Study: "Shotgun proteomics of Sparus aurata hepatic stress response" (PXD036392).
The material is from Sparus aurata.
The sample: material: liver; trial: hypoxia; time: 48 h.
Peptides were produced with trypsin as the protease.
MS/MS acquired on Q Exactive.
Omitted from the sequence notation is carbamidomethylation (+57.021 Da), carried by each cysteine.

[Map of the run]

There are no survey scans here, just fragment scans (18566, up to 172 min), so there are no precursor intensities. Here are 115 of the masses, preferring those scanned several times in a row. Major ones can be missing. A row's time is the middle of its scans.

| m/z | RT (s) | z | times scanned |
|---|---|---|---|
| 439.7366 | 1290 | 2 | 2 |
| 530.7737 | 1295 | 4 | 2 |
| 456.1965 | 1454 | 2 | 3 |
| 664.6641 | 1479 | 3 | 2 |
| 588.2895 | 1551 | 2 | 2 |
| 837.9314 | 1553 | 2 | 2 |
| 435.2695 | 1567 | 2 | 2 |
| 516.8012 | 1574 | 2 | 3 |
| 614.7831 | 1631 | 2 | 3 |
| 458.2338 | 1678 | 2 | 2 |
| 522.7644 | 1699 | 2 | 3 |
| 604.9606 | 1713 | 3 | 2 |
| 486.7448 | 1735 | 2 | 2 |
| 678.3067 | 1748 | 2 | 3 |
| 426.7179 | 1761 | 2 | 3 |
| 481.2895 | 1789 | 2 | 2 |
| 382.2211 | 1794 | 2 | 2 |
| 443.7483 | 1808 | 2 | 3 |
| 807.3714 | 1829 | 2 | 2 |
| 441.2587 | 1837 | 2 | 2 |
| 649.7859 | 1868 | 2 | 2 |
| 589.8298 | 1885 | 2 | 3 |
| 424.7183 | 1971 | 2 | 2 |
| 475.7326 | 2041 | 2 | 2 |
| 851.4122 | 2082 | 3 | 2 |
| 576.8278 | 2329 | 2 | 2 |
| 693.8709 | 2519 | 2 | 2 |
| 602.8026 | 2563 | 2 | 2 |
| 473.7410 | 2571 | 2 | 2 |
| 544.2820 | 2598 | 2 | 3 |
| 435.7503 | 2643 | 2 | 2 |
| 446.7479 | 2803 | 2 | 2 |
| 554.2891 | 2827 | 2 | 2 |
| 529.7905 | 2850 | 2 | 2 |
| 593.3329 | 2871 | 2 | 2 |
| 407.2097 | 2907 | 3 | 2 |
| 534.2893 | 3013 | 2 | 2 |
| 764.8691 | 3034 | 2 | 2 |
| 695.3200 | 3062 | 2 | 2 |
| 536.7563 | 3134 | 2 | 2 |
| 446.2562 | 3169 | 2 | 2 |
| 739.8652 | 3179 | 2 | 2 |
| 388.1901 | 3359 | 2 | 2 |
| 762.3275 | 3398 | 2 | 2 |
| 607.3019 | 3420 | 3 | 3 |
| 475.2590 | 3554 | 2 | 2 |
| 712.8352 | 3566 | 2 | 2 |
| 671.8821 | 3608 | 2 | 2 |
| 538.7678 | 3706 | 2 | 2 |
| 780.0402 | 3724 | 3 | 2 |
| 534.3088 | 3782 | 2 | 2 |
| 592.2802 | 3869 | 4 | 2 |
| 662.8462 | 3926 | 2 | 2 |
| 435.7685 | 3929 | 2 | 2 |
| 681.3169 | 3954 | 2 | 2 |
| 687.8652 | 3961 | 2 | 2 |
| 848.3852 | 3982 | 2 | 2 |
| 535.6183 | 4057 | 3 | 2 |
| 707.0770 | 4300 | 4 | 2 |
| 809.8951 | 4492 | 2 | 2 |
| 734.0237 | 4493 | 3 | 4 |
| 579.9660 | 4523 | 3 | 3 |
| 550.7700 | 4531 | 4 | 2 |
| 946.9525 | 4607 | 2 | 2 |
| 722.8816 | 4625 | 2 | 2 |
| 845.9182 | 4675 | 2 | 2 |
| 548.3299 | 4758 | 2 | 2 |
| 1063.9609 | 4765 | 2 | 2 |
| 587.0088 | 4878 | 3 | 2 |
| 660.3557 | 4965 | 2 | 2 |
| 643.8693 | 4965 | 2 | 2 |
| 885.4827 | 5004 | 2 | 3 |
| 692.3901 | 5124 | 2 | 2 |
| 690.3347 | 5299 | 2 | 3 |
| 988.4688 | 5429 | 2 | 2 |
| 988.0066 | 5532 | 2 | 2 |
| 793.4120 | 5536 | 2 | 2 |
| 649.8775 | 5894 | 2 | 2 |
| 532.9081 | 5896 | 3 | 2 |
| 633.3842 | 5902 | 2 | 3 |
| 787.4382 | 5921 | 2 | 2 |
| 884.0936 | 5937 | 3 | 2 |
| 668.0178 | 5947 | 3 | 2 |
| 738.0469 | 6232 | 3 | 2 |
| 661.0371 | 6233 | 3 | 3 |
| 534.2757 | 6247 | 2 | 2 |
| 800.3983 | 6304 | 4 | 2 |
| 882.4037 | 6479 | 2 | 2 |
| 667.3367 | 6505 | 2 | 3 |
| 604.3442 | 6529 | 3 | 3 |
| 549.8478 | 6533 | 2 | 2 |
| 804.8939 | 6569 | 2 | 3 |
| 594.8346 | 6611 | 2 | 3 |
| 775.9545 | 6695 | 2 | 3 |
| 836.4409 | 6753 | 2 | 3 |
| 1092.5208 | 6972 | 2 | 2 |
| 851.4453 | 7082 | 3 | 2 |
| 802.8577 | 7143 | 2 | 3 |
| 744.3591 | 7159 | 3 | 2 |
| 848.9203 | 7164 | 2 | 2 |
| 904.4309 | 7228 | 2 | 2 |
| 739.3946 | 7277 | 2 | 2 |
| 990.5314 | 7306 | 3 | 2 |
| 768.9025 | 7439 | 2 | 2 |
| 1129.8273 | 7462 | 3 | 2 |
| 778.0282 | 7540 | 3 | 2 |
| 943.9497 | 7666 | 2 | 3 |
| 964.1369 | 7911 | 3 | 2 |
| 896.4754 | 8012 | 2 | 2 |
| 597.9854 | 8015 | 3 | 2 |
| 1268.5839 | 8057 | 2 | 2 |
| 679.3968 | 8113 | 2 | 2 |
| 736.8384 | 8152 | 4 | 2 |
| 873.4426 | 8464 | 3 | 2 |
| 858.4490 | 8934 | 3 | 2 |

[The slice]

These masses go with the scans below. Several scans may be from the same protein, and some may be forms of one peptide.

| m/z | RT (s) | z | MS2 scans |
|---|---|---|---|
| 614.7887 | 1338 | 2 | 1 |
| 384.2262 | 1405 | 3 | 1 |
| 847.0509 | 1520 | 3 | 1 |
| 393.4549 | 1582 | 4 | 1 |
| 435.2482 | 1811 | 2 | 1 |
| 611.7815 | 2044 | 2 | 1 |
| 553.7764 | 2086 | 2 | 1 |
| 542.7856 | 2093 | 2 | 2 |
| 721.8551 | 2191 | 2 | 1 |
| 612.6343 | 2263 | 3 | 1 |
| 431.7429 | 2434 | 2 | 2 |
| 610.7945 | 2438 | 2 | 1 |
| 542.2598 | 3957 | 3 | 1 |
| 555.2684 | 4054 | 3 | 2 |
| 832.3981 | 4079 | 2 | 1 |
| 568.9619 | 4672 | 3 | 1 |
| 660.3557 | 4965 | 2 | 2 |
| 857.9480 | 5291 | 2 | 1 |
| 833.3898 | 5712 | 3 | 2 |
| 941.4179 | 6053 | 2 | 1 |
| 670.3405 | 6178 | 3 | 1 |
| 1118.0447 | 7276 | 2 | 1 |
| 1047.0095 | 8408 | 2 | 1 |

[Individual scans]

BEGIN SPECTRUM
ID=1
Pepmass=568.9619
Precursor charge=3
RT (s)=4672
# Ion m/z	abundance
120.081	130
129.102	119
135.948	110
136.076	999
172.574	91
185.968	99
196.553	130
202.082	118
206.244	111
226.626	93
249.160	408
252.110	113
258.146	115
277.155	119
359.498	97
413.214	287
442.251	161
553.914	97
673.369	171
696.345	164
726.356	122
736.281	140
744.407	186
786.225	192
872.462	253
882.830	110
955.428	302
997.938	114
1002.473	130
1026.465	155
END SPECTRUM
Peak annotations:
413.214 → y3+
673.369 → y5+
744.407 → y6+
872.462 → y8+
277.155 → b2+
129.102 → y1-H2O+
258.146 → y2-H2O+
249.160 → a2+
202.082 → internal NS
120.081 → imm. F
136.076 → imm. Y
Assignment: YLNSGAGGLGAAFIHEK, probability 90%
Source protein: Kynureninase (KYNU, A0A671YUM8)

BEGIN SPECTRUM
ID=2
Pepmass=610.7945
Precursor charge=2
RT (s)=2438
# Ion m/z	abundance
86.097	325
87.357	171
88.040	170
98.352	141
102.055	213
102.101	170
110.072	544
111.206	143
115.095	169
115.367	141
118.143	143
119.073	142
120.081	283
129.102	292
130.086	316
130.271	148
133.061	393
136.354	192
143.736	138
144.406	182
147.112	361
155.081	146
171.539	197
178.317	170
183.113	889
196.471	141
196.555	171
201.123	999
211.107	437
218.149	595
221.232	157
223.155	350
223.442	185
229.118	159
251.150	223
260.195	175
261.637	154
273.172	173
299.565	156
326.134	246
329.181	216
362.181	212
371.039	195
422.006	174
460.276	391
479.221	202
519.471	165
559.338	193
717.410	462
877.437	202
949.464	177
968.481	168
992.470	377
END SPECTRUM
Peak annotations:
147.112 → y1+
218.149 → y2+
460.276 → y4+
559.338 → y5+
717.410 → y7+
877.437 → y8+
992.470 → y9+
229.118 → b2+
129.102 → y1-H2O+
130.086 → y1-NH3+
329.181 → y3-H2O+
211.107 → b2-H2O+
326.134 → b3-H2O+
102.055 → a1+
201.123 → a2+
86.097 → imm. L/I
88.040 → imm. D
Assignment: EVDCGTVLEAK, probability 99%
Source protein: Soluble scavenger receptor cysteine-rich domain-containing protein SSC5D (LOC115573554, A0A671VY82)

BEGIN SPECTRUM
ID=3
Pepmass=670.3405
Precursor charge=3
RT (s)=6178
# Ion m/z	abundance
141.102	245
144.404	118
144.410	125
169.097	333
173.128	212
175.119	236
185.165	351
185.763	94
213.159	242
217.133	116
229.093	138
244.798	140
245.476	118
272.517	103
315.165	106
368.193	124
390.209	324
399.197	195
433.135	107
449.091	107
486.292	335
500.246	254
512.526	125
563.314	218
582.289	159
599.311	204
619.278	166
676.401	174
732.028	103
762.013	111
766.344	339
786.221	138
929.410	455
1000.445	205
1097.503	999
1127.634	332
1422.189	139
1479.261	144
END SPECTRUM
Peak annotations:
175.119 → y1+
390.209 → y3+
619.278 → y5+
766.344 → y6+
929.410 → y7+
1000.445 → y8+
1097.503 → y9+
315.165 → b3+
500.246 → b5+
599.311 → b6+
582.289 → b6-NH3+
173.128 → a2+
141.102 → internal PA-CO
169.097 → internal PA
185.165 → internal VI-CO
213.159 → internal VI
229.093 → internal NN
399.197 → internal VNNA
Assignment: TVNNAVITVPAYFNDSQR, probability 99%
Source protein: Heat shock protein 8 (HSPA8, A0A671U983)

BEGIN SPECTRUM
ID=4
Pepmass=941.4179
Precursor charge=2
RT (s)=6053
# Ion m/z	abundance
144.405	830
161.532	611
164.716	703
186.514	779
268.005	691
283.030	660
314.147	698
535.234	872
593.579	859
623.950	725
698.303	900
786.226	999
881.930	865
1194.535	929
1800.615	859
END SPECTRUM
Peak annotations:
535.234 → y5+
698.303 → y6+
1194.535 → y10+
314.147 → b4+
Assignment: AGANVM(ox)QTFTFYASDDK, probability 90%
Source protein: Betaine homocysteine methyltransferase (BHMT, Q1KMD2)

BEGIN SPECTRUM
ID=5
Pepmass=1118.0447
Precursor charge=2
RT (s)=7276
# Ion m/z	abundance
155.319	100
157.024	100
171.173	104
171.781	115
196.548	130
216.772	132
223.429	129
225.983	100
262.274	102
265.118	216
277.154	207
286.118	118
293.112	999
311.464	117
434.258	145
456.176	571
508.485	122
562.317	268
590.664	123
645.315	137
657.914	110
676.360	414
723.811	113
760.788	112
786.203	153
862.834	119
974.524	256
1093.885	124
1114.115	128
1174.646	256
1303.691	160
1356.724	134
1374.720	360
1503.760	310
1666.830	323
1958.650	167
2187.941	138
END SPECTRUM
Peak annotations:
434.258 → y4+
562.317 → y6+
676.360 → y7+
974.524 → y10+
1174.646 → y12+
1303.691 → y13+
1374.720 → y14+
1503.760 → y15+
1666.830 → y16+
293.112 → b2+
456.176 → b3+
265.118 → a2+
277.154 → internal YL
Assignment: YEYLYEAESLNAINGASSLK, probability 99%
Source protein: Vitellogenin domain-containing protein (apobb.1, A0A671W882)

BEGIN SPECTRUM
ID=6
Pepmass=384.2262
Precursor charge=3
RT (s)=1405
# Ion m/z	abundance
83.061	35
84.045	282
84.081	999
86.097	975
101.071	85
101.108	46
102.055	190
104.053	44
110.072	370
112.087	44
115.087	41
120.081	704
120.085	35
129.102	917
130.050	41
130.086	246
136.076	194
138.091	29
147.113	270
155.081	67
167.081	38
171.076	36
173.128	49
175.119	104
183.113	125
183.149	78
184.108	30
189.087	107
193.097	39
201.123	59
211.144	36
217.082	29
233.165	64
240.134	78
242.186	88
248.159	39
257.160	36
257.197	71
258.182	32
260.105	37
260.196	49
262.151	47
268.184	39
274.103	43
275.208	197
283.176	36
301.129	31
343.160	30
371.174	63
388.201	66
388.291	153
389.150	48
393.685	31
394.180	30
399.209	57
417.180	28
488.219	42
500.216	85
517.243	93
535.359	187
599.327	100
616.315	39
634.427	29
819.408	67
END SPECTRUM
Peak annotations:
147.113 → y1+
275.208 → y2+
388.291 → y3+
535.359 → y4+
268.184 → y4++
634.427 → y5+
257.160 → b2+
388.201 → b3+
517.243 → b4+
616.315 → b5+
129.102 → y1-H2O+
130.086 → y1-NH3+
257.197 → y2-H2O+
258.182 → y2-NH3+
240.134 → b2-NH3+
120.081 → b2-H2O++
371.174 → b3-NH3+
500.216 → b4-NH3+
101.108 → a1+
242.186 → internal IK
260.105 → internal QM
389.150 → internal QME
488.219 → internal QMEV
84.045 → imm. E-H2O
84.081 → imm. K-NH3
86.097 → imm. L/I
101.071 → imm. Q
102.055 → imm. E
104.053 → imm. M
Assignment: KQMEVFIKK, probability 99%
Source protein: Betaine homocysteine methyltransferase (BHMT, Q1KMD2)

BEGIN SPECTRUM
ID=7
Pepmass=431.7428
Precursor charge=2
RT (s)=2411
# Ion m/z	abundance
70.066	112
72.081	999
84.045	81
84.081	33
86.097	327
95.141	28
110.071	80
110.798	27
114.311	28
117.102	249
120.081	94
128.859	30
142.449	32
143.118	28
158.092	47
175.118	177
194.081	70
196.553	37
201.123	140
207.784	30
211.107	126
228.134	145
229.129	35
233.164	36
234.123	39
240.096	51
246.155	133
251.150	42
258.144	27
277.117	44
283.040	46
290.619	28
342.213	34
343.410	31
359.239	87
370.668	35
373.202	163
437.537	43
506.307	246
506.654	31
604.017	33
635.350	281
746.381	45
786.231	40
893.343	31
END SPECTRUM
Peak annotations:
175.118 → y1+
246.155 → y2+
359.239 → y3+
506.307 → y4+
635.350 → y5+
228.134 → b2+
158.092 → y1-NH3+
229.129 → y2-NH3+
342.213 → y3-NH3+
746.381 → y6-NH3+
373.202 → y6-H2O++
211.107 → b2-NH3+
277.117 → internal EF
72.081 → imm. V
84.045 → imm. E-H2O
86.097 → imm. L/I
120.081 → imm. F
Assignment: VQEFLAR, probability 99%
Source protein: UTP--glucose-1-phosphate uridylyltransferase (UGP2, A0A671WT44)

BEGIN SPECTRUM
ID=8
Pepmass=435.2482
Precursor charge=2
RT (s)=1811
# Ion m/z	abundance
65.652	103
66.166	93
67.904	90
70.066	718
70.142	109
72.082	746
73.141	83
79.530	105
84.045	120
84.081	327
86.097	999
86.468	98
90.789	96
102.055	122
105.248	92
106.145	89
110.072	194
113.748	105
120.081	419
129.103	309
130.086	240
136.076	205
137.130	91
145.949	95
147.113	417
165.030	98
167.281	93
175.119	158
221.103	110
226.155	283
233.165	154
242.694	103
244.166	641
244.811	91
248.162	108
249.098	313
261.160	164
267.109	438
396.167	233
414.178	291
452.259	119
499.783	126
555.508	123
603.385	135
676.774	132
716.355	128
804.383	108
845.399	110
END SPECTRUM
Peak annotations:
147.113 → y1+
244.166 → y2+
603.385 → y5+
267.109 → b2+
414.178 → b3+
129.103 → y1-H2O+
130.086 → y1-NH3+
226.155 → y2-H2O+
249.098 → b2-H2O+
396.167 → b3-H2O+
102.055 → a1+
233.165 → internal FL-CO
261.160 → internal FL
70.066 → imm. P
72.082 → imm. V
84.045 → imm. E-H2O
84.081 → imm. K-NH3
86.097 → imm. L/I
110.072 → imm. H
120.081 → imm. F
Assignment: EHFLVPK, probability 85%; or something else, probability 15%
Source protein: Kynureninase (KYNU, A0A671YUM8)

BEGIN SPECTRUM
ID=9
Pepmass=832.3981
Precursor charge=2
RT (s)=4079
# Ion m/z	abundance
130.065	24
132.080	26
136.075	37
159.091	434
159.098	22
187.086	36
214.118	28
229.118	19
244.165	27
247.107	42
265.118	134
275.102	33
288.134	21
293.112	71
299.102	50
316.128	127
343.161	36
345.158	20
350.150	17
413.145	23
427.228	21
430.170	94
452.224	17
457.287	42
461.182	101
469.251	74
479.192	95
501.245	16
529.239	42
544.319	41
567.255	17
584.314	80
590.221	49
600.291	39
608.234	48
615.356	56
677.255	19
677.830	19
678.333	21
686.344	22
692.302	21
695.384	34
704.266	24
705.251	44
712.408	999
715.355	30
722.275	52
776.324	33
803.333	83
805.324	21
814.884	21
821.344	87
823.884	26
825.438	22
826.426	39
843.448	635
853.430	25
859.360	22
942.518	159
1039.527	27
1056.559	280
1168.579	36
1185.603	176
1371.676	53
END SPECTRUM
Peak annotations:
244.165 → y2+
457.287 → y4+
544.319 → y5+
615.356 → y6+
712.408 → y7+
843.448 → y8+
942.518 → y9+
1056.559 → y10+
1185.603 → y11+
1371.676 → y12+
686.344 → y12++
293.112 → b2+
479.192 → b3+
608.234 → b4+
722.275 → b5+
821.344 → b6+
695.384 → y7-NH3+
825.438 → y8-H2O+
826.426 → y8-NH3+
1039.527 → y10-NH3+
1168.579 → y11-NH3+
677.830 → y12-NH3++
275.102 → b2-H2O+
461.182 → b3-H2O+
590.221 → b4-H2O+
704.266 → b5-H2O+
705.251 → b5-NH3+
803.333 → b6-H2O+
265.118 → a2+
823.884 → p-NH3++
214.118 → internal NV
288.134 → internal WE-CO
316.128 → internal WE
343.161 → internal ENV
345.158 → internal NVM
350.150 → internal YW
430.170 → internal WEN
469.251 → internal PASGR
529.239 → internal WENV
136.075 → imm. Y
159.091 → imm. W
678.333 → y12-NH3++ isotope
Assignment: EYWENVMPASGRPK, probability 99%
Source protein: Betaine homocysteine methyltransferase (BHMT, Q1KMD2)

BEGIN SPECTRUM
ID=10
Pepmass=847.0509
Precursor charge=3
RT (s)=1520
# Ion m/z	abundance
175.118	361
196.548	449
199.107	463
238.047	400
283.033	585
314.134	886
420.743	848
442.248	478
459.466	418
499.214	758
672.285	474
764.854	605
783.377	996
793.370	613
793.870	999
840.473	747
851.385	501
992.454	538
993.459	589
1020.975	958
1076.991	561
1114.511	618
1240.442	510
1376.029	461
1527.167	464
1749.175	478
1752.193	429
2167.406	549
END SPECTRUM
Peak annotations:
175.118 → y1+
840.473 → y7+
420.743 → y7++
764.854 → y14++
793.370 → y15++
992.454 → y19++
1020.975 → y20++
199.107 → b2+
314.134 → b3+
499.214 → b5+
793.870 → y15++ isotope
Assignment: PTDGQGPSVDGEGSGENDGVRPQQR, probability 90%
Source protein: Y-box binding protein 2 (YBX2, A0A671W9V7)

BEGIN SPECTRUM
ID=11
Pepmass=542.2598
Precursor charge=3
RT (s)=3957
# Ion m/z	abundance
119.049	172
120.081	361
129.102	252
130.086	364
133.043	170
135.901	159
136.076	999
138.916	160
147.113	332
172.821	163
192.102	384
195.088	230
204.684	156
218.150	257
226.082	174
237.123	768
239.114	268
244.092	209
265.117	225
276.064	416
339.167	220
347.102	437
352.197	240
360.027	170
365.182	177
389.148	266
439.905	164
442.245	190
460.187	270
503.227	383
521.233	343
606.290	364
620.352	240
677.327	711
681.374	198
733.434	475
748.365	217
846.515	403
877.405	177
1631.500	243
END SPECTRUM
Peak annotations:
147.113 → y1+
218.150 → y2+
606.290 → y5+
677.327 → y6+
339.167 → y6++
265.117 → b2+
521.233 → b5+
748.365 → b7+
877.405 → b8+
129.102 → y1-H2O+
130.086 → y1-NH3+
503.227 → b5-H2O+
237.123 → a2+
226.082 → internal NE-H2O
244.092 → internal NE
276.064 → internal CD
347.102 → internal ACD
389.148 → internal CDL
460.187 → internal ACDL
133.043 → imm. C(cam)
136.076 → imm. Y
Assignment: YTGAQINEAACDLAK, probability 99%
Source protein: Betaine homocysteine methyltransferase (BHMT, Q1KMD2)

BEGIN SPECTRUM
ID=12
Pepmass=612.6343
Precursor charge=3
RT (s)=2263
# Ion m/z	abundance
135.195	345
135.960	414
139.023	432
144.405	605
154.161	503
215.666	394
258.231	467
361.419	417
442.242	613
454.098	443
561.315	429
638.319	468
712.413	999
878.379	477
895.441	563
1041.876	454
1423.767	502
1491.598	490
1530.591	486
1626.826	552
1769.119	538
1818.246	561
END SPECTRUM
Peak annotations:
712.413 → y7+
878.379 → b6+
Assignment: REYWENVM(ox)PASGRPK, probability 60%; or something else, probability 40%
Source protein: Betaine homocysteine methyltransferase (BHMT, Q1KMD2), if the peptide is right

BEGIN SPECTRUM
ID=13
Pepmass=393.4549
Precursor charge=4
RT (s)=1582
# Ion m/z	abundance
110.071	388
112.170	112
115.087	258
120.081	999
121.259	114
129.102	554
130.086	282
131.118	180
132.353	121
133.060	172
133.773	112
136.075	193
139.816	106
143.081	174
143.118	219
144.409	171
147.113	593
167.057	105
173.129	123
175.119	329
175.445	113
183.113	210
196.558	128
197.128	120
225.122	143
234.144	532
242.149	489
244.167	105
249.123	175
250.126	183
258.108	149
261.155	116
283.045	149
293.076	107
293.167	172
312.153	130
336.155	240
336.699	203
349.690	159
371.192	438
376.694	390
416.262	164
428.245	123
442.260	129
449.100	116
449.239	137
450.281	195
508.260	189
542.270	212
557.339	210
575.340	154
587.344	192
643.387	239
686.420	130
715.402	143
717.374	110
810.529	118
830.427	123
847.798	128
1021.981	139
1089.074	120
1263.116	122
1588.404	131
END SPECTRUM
Peak annotations:
147.113 → y1+
450.281 → y3+
587.344 → y4+
715.402 → y5+
830.427 → y6+
242.149 → b2+
371.192 → b3+
129.102 → y1-H2O+
130.086 → y1-NH3+
349.690 → y5-NH3++
542.270 → y9-H2O++
225.122 → b2-NH3+
258.108 → internal AAD
110.071 → imm. H
120.081 → imm. F
Assignment: LQEVEAADQHFRK, probability 99%
Source protein: Sorting nexin-1 (SNX1, A0A671VPE9)

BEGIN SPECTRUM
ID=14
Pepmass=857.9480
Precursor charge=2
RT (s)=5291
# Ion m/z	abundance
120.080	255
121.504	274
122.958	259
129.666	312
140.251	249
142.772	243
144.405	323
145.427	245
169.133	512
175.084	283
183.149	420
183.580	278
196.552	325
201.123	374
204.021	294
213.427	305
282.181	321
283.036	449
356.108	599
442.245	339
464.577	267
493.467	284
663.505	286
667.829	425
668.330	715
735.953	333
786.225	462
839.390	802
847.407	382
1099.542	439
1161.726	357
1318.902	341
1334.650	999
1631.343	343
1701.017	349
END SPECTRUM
Peak annotations:
847.407 → y7+
1334.650 → y11+
667.829 → y11++
282.181 → b3+
120.080 → imm. F
Assignment: IAPVPLYNSFSDVHR, probability 60%; or something else, probability 40%
Source protein: Kynureninase (KYNU, A0A671YUM8), if the peptide is right

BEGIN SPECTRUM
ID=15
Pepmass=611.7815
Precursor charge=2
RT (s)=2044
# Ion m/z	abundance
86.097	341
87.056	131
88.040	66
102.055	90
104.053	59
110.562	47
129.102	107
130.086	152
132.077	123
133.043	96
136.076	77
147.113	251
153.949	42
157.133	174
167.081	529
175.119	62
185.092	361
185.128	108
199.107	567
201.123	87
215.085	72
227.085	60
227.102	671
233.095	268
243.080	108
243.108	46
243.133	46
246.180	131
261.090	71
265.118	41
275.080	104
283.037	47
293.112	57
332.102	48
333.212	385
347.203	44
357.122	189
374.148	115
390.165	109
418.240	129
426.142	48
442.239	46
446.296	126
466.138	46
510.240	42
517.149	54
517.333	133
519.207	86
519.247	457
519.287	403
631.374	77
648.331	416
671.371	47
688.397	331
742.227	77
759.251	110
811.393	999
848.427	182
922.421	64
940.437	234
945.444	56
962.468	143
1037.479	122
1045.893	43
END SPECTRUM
Peak annotations:
147.113 → y1+
246.180 → y2+
333.212 → y3+
446.296 → y4+
517.333 → y5+
631.374 → y6+
688.397 → y7+
848.427 → y8+
962.468 → y9+
261.090 → b2+
129.102 → y1-H2O+
130.086 → y1-NH3+
671.371 → y7-NH3+
945.444 → y9-NH3+
243.080 → b2-H2O+
357.122 → b3-H2O+
517.149 → b4-H2O+
759.251 → b7-H2O+
102.055 → a1+
233.095 → a2+
243.108 → internal GNA
332.102 → internal NCG
86.097 → imm. L/I
87.056 → imm. N
104.053 → imm. M
133.043 → imm. C(cam)
Assignment: EMNCGNALSVK, probability 99%
Source protein: Soluble scavenger receptor cysteine-rich domain-containing protein SSC5D (LOC115573554, A0A671VY82)

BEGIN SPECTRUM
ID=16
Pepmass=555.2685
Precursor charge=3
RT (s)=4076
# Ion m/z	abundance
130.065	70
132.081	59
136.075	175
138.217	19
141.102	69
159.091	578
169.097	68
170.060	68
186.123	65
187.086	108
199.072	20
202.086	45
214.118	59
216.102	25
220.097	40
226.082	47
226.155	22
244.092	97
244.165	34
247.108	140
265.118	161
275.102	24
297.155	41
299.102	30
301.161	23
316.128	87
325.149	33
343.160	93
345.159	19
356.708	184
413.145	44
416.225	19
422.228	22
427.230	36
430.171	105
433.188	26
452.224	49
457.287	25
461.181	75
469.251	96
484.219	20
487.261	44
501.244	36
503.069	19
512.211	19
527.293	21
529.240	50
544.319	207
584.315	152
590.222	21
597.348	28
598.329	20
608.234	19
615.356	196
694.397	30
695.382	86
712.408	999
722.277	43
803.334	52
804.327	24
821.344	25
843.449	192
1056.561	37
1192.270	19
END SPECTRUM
The same neutral mass as scan 9, at another charge and at about the same time. Shared peaks include that scan's b6+, y2+, y4+, y5+, y6+, y7+, y8+ and y10+.
Peak annotations:
244.165 → y2+
457.287 → y4+
544.319 → y5+
615.356 → y6+
712.408 → y7+
356.708 → y7++
843.449 → y8+
422.228 → y8++
1056.561 → y10+
608.234 → b4+
722.277 → b5+
821.344 → b6+
226.155 → y2-H2O+
527.293 → y5-NH3+
597.348 → y6-H2O+
598.329 → y6-NH3+
694.397 → y7-H2O+
695.382 → y7-NH3+
275.102 → b2-H2O+
461.181 → b3-H2O+
590.222 → b4-H2O+
803.334 → b6-H2O+
265.118 → a2+
141.102 → internal PA-CO
169.097 → internal PA
186.123 → internal NV-CO
214.118 → internal NV
226.082 → internal EN-H2O
244.092 → internal EN
301.161 → internal SGR
316.128 → internal WE
325.149 → internal ENV-H2O
343.160 → internal ENV
345.159 → internal NVM
430.171 → internal WEN
469.251 → internal PASGR
529.240 → internal WENV
136.075 → imm. Y
159.091 → imm. W
Assignment: EYWENVMPASGRPK, probability 99%
Source protein: Betaine homocysteine methyltransferase (BHMT, Q1KMD2)

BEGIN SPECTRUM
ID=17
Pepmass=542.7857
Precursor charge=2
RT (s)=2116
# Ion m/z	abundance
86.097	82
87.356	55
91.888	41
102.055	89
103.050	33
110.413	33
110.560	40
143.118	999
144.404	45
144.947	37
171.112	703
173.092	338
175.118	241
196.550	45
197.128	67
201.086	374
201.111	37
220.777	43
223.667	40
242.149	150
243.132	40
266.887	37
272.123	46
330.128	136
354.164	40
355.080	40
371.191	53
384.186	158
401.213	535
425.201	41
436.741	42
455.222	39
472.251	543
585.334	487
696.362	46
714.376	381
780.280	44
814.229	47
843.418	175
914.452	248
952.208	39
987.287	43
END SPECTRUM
Peak annotations:
175.118 → y1+
401.213 → y3+
472.251 → y4+
585.334 → y5+
714.376 → y6+
843.418 → y7+
914.452 → y8+
171.112 → b2+
242.149 → b3+
371.191 → b4+
384.186 → y3-NH3+
455.222 → y4-NH3+
696.362 → y6-H2O+
143.118 → a2+
173.092 → internal AE-CO
201.086 → internal AE
243.132 → internal EL
330.128 → internal AEE
86.097 → imm. L/I
102.055 → imm. E
Assignment: AVAEELAPER, probability 99%
Source protein: Betaine homocysteine methyltransferase (BHMT, Q1KMD2)

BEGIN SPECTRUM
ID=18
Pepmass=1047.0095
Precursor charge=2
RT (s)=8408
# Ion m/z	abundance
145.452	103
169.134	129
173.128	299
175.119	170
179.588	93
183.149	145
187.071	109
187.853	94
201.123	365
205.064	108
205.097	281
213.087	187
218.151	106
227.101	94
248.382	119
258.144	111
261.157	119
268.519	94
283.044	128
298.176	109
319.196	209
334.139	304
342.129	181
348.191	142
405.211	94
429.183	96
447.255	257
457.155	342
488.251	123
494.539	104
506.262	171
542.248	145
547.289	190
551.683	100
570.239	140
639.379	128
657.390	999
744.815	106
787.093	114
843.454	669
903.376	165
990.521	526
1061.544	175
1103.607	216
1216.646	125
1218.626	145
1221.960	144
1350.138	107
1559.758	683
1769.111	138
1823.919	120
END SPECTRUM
Peak annotations:
218.151 → y2+
319.196 → y3+
447.255 → y5+
657.390 → y7+
843.454 → y9+
990.521 → y10+
1103.607 → y11+
1218.626 → y12+
1559.758 → y15+
201.123 → b2+
348.191 → b3+
405.211 → b4+
639.379 → y7-H2O+
173.128 → a2+
187.071 → internal GE
205.097 → internal FG
213.087 → internal PD
227.101 → internal EP
261.157 → internal LF
334.139 → internal FGE
342.129 → internal EPD
457.155 → internal PDED
570.239 → internal PDEDL
Assignment: SLFGEPDEDLFGEPLGATAK, probability 99%
Source protein: Sorting nexin-1 (SNX1, A0A671VPE9)

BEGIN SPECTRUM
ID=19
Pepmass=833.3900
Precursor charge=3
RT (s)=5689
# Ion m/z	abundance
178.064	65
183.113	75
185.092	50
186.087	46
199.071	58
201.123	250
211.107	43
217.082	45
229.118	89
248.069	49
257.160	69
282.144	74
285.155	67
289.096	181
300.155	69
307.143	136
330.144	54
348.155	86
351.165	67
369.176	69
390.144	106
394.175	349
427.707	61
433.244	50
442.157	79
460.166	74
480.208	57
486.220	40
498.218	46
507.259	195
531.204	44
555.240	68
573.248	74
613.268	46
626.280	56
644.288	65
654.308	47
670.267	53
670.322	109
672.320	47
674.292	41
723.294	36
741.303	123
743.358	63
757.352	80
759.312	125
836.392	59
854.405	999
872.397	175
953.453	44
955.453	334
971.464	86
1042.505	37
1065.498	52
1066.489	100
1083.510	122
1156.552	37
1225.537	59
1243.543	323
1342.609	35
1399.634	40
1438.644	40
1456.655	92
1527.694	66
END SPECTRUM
Peak annotations:
307.143 → y2+
394.175 → y3+
507.259 → y4+
670.322 → y5+
757.352 → y6+
854.405 → y7+
427.707 → y7++
955.453 → y8+
1083.510 → y9+
1243.543 → y10+
1342.609 → y11+
1399.634 → y12+
1456.655 → y13+
1527.694 → y14+
229.118 → b2+
300.155 → b3+
573.248 → b6+
759.312 → b8+
872.397 → b9+
971.464 → b10+
1042.505 → b11+
1156.552 → b13+
836.392 → y7-H2O+
1065.498 → y9-H2O+
1066.489 → y9-NH3+
1225.537 → y10-H2O+
613.268 → y10-H2O++
1438.644 → y13-H2O+
211.107 → b2-H2O+
282.144 → b3-H2O+
369.176 → b4-H2O+
498.218 → b5-H2O+
555.240 → b6-H2O+
670.267 → b7-H2O+
741.303 → b8-H2O+
953.453 → b10-H2O+
201.123 → a2+
185.092 → internal PS
186.087 → internal AGG
199.071 → internal SE-H2O
217.082 → internal SE
248.069 → internal SC
285.155 → internal VAGG
289.096 → internal CQ
330.144 → internal PSY-H2O
348.155 → internal PSY
390.144 → internal CQT
Assignment: EVASEGDALVAGGVCQTPSYLSCK, probability 99%
Source protein: Betaine homocysteine methyltransferase (BHMT, Q1KMD2)

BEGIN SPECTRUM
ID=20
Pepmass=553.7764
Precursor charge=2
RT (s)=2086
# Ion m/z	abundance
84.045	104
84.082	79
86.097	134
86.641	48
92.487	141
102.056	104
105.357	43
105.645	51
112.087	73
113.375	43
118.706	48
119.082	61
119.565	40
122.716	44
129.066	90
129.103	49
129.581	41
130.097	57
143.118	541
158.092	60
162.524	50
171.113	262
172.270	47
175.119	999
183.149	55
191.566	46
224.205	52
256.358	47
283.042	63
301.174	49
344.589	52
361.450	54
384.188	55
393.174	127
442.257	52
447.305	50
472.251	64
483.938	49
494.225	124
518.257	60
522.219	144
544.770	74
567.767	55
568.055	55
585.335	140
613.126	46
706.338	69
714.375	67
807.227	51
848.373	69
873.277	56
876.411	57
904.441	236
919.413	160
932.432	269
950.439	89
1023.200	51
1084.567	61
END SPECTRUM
Compared with scan 17, this peptide measures about 21.98 Da heavier. The peaks in common include scan 17's b2+, y1+, y4+, y5+ and y6+. Shifted by that mass: scan 17's b4+ to 393.174.
Peak annotations:
175.119 → y1+
472.251 → y4+
585.335 → y5+
714.375 → y6+
518.257 → y9++
171.113 → b2+
393.174 → b4+
522.219 → b5+
706.338 → b7+
932.432 → b9+
158.092 → y1-NH3+
384.188 → y3-NH3+
848.373 → y7-NH3+
919.413 → y8-NH3+
143.118 → a2+
494.225 → a5+
904.441 → a9+
544.770 → p-H2O++
84.045 → imm. E-H2O
86.097 → imm. L/I
102.056 → imm. E
112.087 → imm. R-NH3
Assignment: AVAEELAPER, carrying a sodium ion in place of a proton (+21.982 Da) at an undetermined site, probability 90%
Source protein: Betaine homocysteine methyltransferase (BHMT, Q1KMD2)

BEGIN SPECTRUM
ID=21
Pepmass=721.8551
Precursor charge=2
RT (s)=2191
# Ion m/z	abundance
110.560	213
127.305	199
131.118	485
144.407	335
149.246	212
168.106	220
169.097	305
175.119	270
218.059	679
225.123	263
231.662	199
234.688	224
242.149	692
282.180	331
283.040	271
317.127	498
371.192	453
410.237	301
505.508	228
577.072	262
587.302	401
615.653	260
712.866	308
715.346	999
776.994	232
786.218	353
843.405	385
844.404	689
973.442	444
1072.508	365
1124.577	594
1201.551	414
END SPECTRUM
Against scan 13, the neutral mass is about 128.09 Da lighter. Recurring here: that scan's b2+ and b3+. Moved by the same mass: that scan's y5+ to 587.302 (y4+ here).
Peak annotations:
175.119 → y1+
587.302 → y4+
844.404 → y7+
973.442 → y8+
1072.508 → y9+
1201.551 → y10+
242.149 → b2+
371.192 → b3+
225.123 → b2-NH3+
Assignment: LQEVEAADQHFR, probability 99%
Source protein: Sorting nexin-1 (SNX1, A0A671VPE9)

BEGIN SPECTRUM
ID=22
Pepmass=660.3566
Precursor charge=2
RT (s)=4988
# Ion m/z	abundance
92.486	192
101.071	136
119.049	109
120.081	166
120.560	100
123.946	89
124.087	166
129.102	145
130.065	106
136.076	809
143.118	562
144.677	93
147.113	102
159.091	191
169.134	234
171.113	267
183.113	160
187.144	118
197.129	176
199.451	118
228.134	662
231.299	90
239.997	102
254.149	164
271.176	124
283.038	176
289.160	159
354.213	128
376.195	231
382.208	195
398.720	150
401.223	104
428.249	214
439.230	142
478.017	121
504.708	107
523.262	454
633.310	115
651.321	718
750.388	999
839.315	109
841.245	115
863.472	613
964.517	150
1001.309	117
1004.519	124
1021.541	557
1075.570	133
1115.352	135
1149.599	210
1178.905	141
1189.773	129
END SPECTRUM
Peak annotations:
289.160 → y2+
376.195 → y3+
523.262 → y4+
651.321 → y5+
750.388 → y6+
863.472 → y7+
964.517 → y8+
1021.541 → y9+
1149.599 → y11+
171.113 → b2+
228.134 → b3+
633.310 → y5-H2O+
1004.519 → y9-NH3+
439.230 → b6-H2O+
143.118 → a2+
101.071 → imm. Q
120.081 → imm. F
Assignment: GLGAGTLVQFSNR, probability 99%
Source protein: Soluble scavenger receptor cysteine-rich domain-containing protein SSC5D (LOC115573554, A0A671VY82)

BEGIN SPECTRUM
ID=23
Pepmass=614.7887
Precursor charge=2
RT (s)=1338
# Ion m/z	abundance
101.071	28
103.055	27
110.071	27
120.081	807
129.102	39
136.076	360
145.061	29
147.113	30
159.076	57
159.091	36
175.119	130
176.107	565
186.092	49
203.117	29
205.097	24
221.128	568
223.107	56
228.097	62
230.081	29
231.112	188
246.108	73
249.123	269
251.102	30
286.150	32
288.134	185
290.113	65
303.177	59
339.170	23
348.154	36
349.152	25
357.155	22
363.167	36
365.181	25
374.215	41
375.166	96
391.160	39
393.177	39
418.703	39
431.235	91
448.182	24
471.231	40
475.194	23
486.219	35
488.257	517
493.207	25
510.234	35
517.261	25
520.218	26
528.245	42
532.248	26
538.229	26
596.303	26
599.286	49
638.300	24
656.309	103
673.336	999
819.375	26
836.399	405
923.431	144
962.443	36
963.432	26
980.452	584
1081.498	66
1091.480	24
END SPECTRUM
Peak annotations:
175.119 → y1+
303.177 → y2+
374.215 → y3+
431.235 → y4+
488.257 → y5+
673.336 → y7+
836.399 → y8+
418.703 → y8++
923.431 → y9+
980.452 → y10+
1081.498 → y11+
249.123 → b2+
393.177 → b4+
286.150 → y2-NH3+
471.231 → y5-NH3+
599.286 → y6-NH3+
656.309 → y7-NH3+
819.375 → y8-NH3+
962.443 → y10-H2O+
963.432 → y10-NH3+
532.248 → y11-H2O++
231.112 → b2-H2O+
288.134 → b3-H2O+
375.166 → b4-H2O+
538.229 → b5-H2O+
221.128 → a2+
365.181 → a4+
145.061 → internal GS
159.076 → internal TG
223.107 → internal SY-CO
228.097 → internal TGS-H2O
246.108 → internal TGS
251.102 → internal SY
349.152 → internal YGQ
101.071 → imm. Q
120.081 → imm. F
136.076 → imm. Y
Assignment: FTGSYGQGGAQR, probability 99%
Source protein: a variant or close relative of Soluble scavenger receptor cysteine-rich domain-containing protein SSC5D (LOC115573554, A0A671VY82)

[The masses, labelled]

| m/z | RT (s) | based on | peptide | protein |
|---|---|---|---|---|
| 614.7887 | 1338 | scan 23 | FTGSYGQGGAQR | a variant or close relative of Soluble scavenger receptor cysteine-rich domain-containing protein SSC5D (A0A671VY82) |
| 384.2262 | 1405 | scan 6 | KQMEVFIKK | BHMT |
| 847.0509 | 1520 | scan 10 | PTDGQGPSVDGEGSGENDGVRPQQR | YBX2 |
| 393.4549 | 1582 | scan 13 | LQEVEAADQHFRK | SNX1 |
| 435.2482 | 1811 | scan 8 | EHFLVPK | KYNU |
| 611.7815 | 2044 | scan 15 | EMNCGNALSVK | Soluble scavenger receptor cysteine-rich domain-containing protein SSC5D (A0A671VY82) |
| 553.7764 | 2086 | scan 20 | AVAEELAPER, carrying a sodium ion in place of a proton (+21.982 Da) at an undetermined site | BHMT |
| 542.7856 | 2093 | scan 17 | AVAEELAPER | BHMT |
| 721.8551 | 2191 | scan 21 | LQEVEAADQHFR | SNX1 |
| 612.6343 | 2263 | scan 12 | REYWENVM(ox)PASGRPK (uncertain) | BHMT, if the peptide is right |
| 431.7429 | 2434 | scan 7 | VQEFLAR | UGP2 |
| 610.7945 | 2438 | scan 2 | EVDCGTVLEAK | Soluble scavenger receptor cysteine-rich domain-containing protein SSC5D (A0A671VY82) |
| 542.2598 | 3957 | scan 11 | YTGAQINEAACDLAK | BHMT |
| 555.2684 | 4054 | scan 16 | EYWENVMPASGRPK | BHMT |
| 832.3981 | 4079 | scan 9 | EYWENVMPASGRPK | BHMT |
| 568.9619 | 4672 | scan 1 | YLNSGAGGLGAAFIHEK | KYNU |
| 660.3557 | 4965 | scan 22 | GLGAGTLVQFSNR | Soluble scavenger receptor cysteine-rich domain-containing protein SSC5D (A0A671VY82) |
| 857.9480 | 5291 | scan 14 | IAPVPLYNSFSDVHR (uncertain) | KYNU, if the peptide is right |
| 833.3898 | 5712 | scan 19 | EVASEGDALVAGGVCQTPSYLSCK | BHMT |
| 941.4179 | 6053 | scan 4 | AGANVM(ox)QTFTFYASDDK | BHMT |
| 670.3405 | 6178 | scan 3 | TVNNAVITVPAYFNDSQR | HSPA8 |
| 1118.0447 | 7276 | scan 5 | YEYLYEAESLNAINGASSLK | apobb.1 |
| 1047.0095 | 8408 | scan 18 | SLFGEPDEDLFGEPLGATAK | SNX1 |

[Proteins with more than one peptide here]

- Scans 1 and 8: 2 peptides of Kynureninase (KYNU, A0A671YUM8). These scans cover residues 44-50 and 277-293 of its 462 residues. Scan 14 may belong here too.
- Scans 2, 15, 22 and 23: 4 peptides of Soluble scavenger receptor cysteine-rich domain-containing protein SSC5D (LOC115573554, A0A671VY82) or of its close relatives.
- Scans 4, 6, 9, 11, 16, 17, 19 and 20: 6 peptides of Betaine homocysteine methyltransferase (BHMT, Q1KMD2). These scans cover residues 61-77, 87-125, 136-144, 302-311 and 343-356 of its 401 residues. Scan 12 may belong here too.
- Scans 13, 18 and 21: 3 peptides of Sorting nexin-1 (SNX1, A0A671VPE9). These scans cover residues 281-300 and 602-614 of its 811 residues.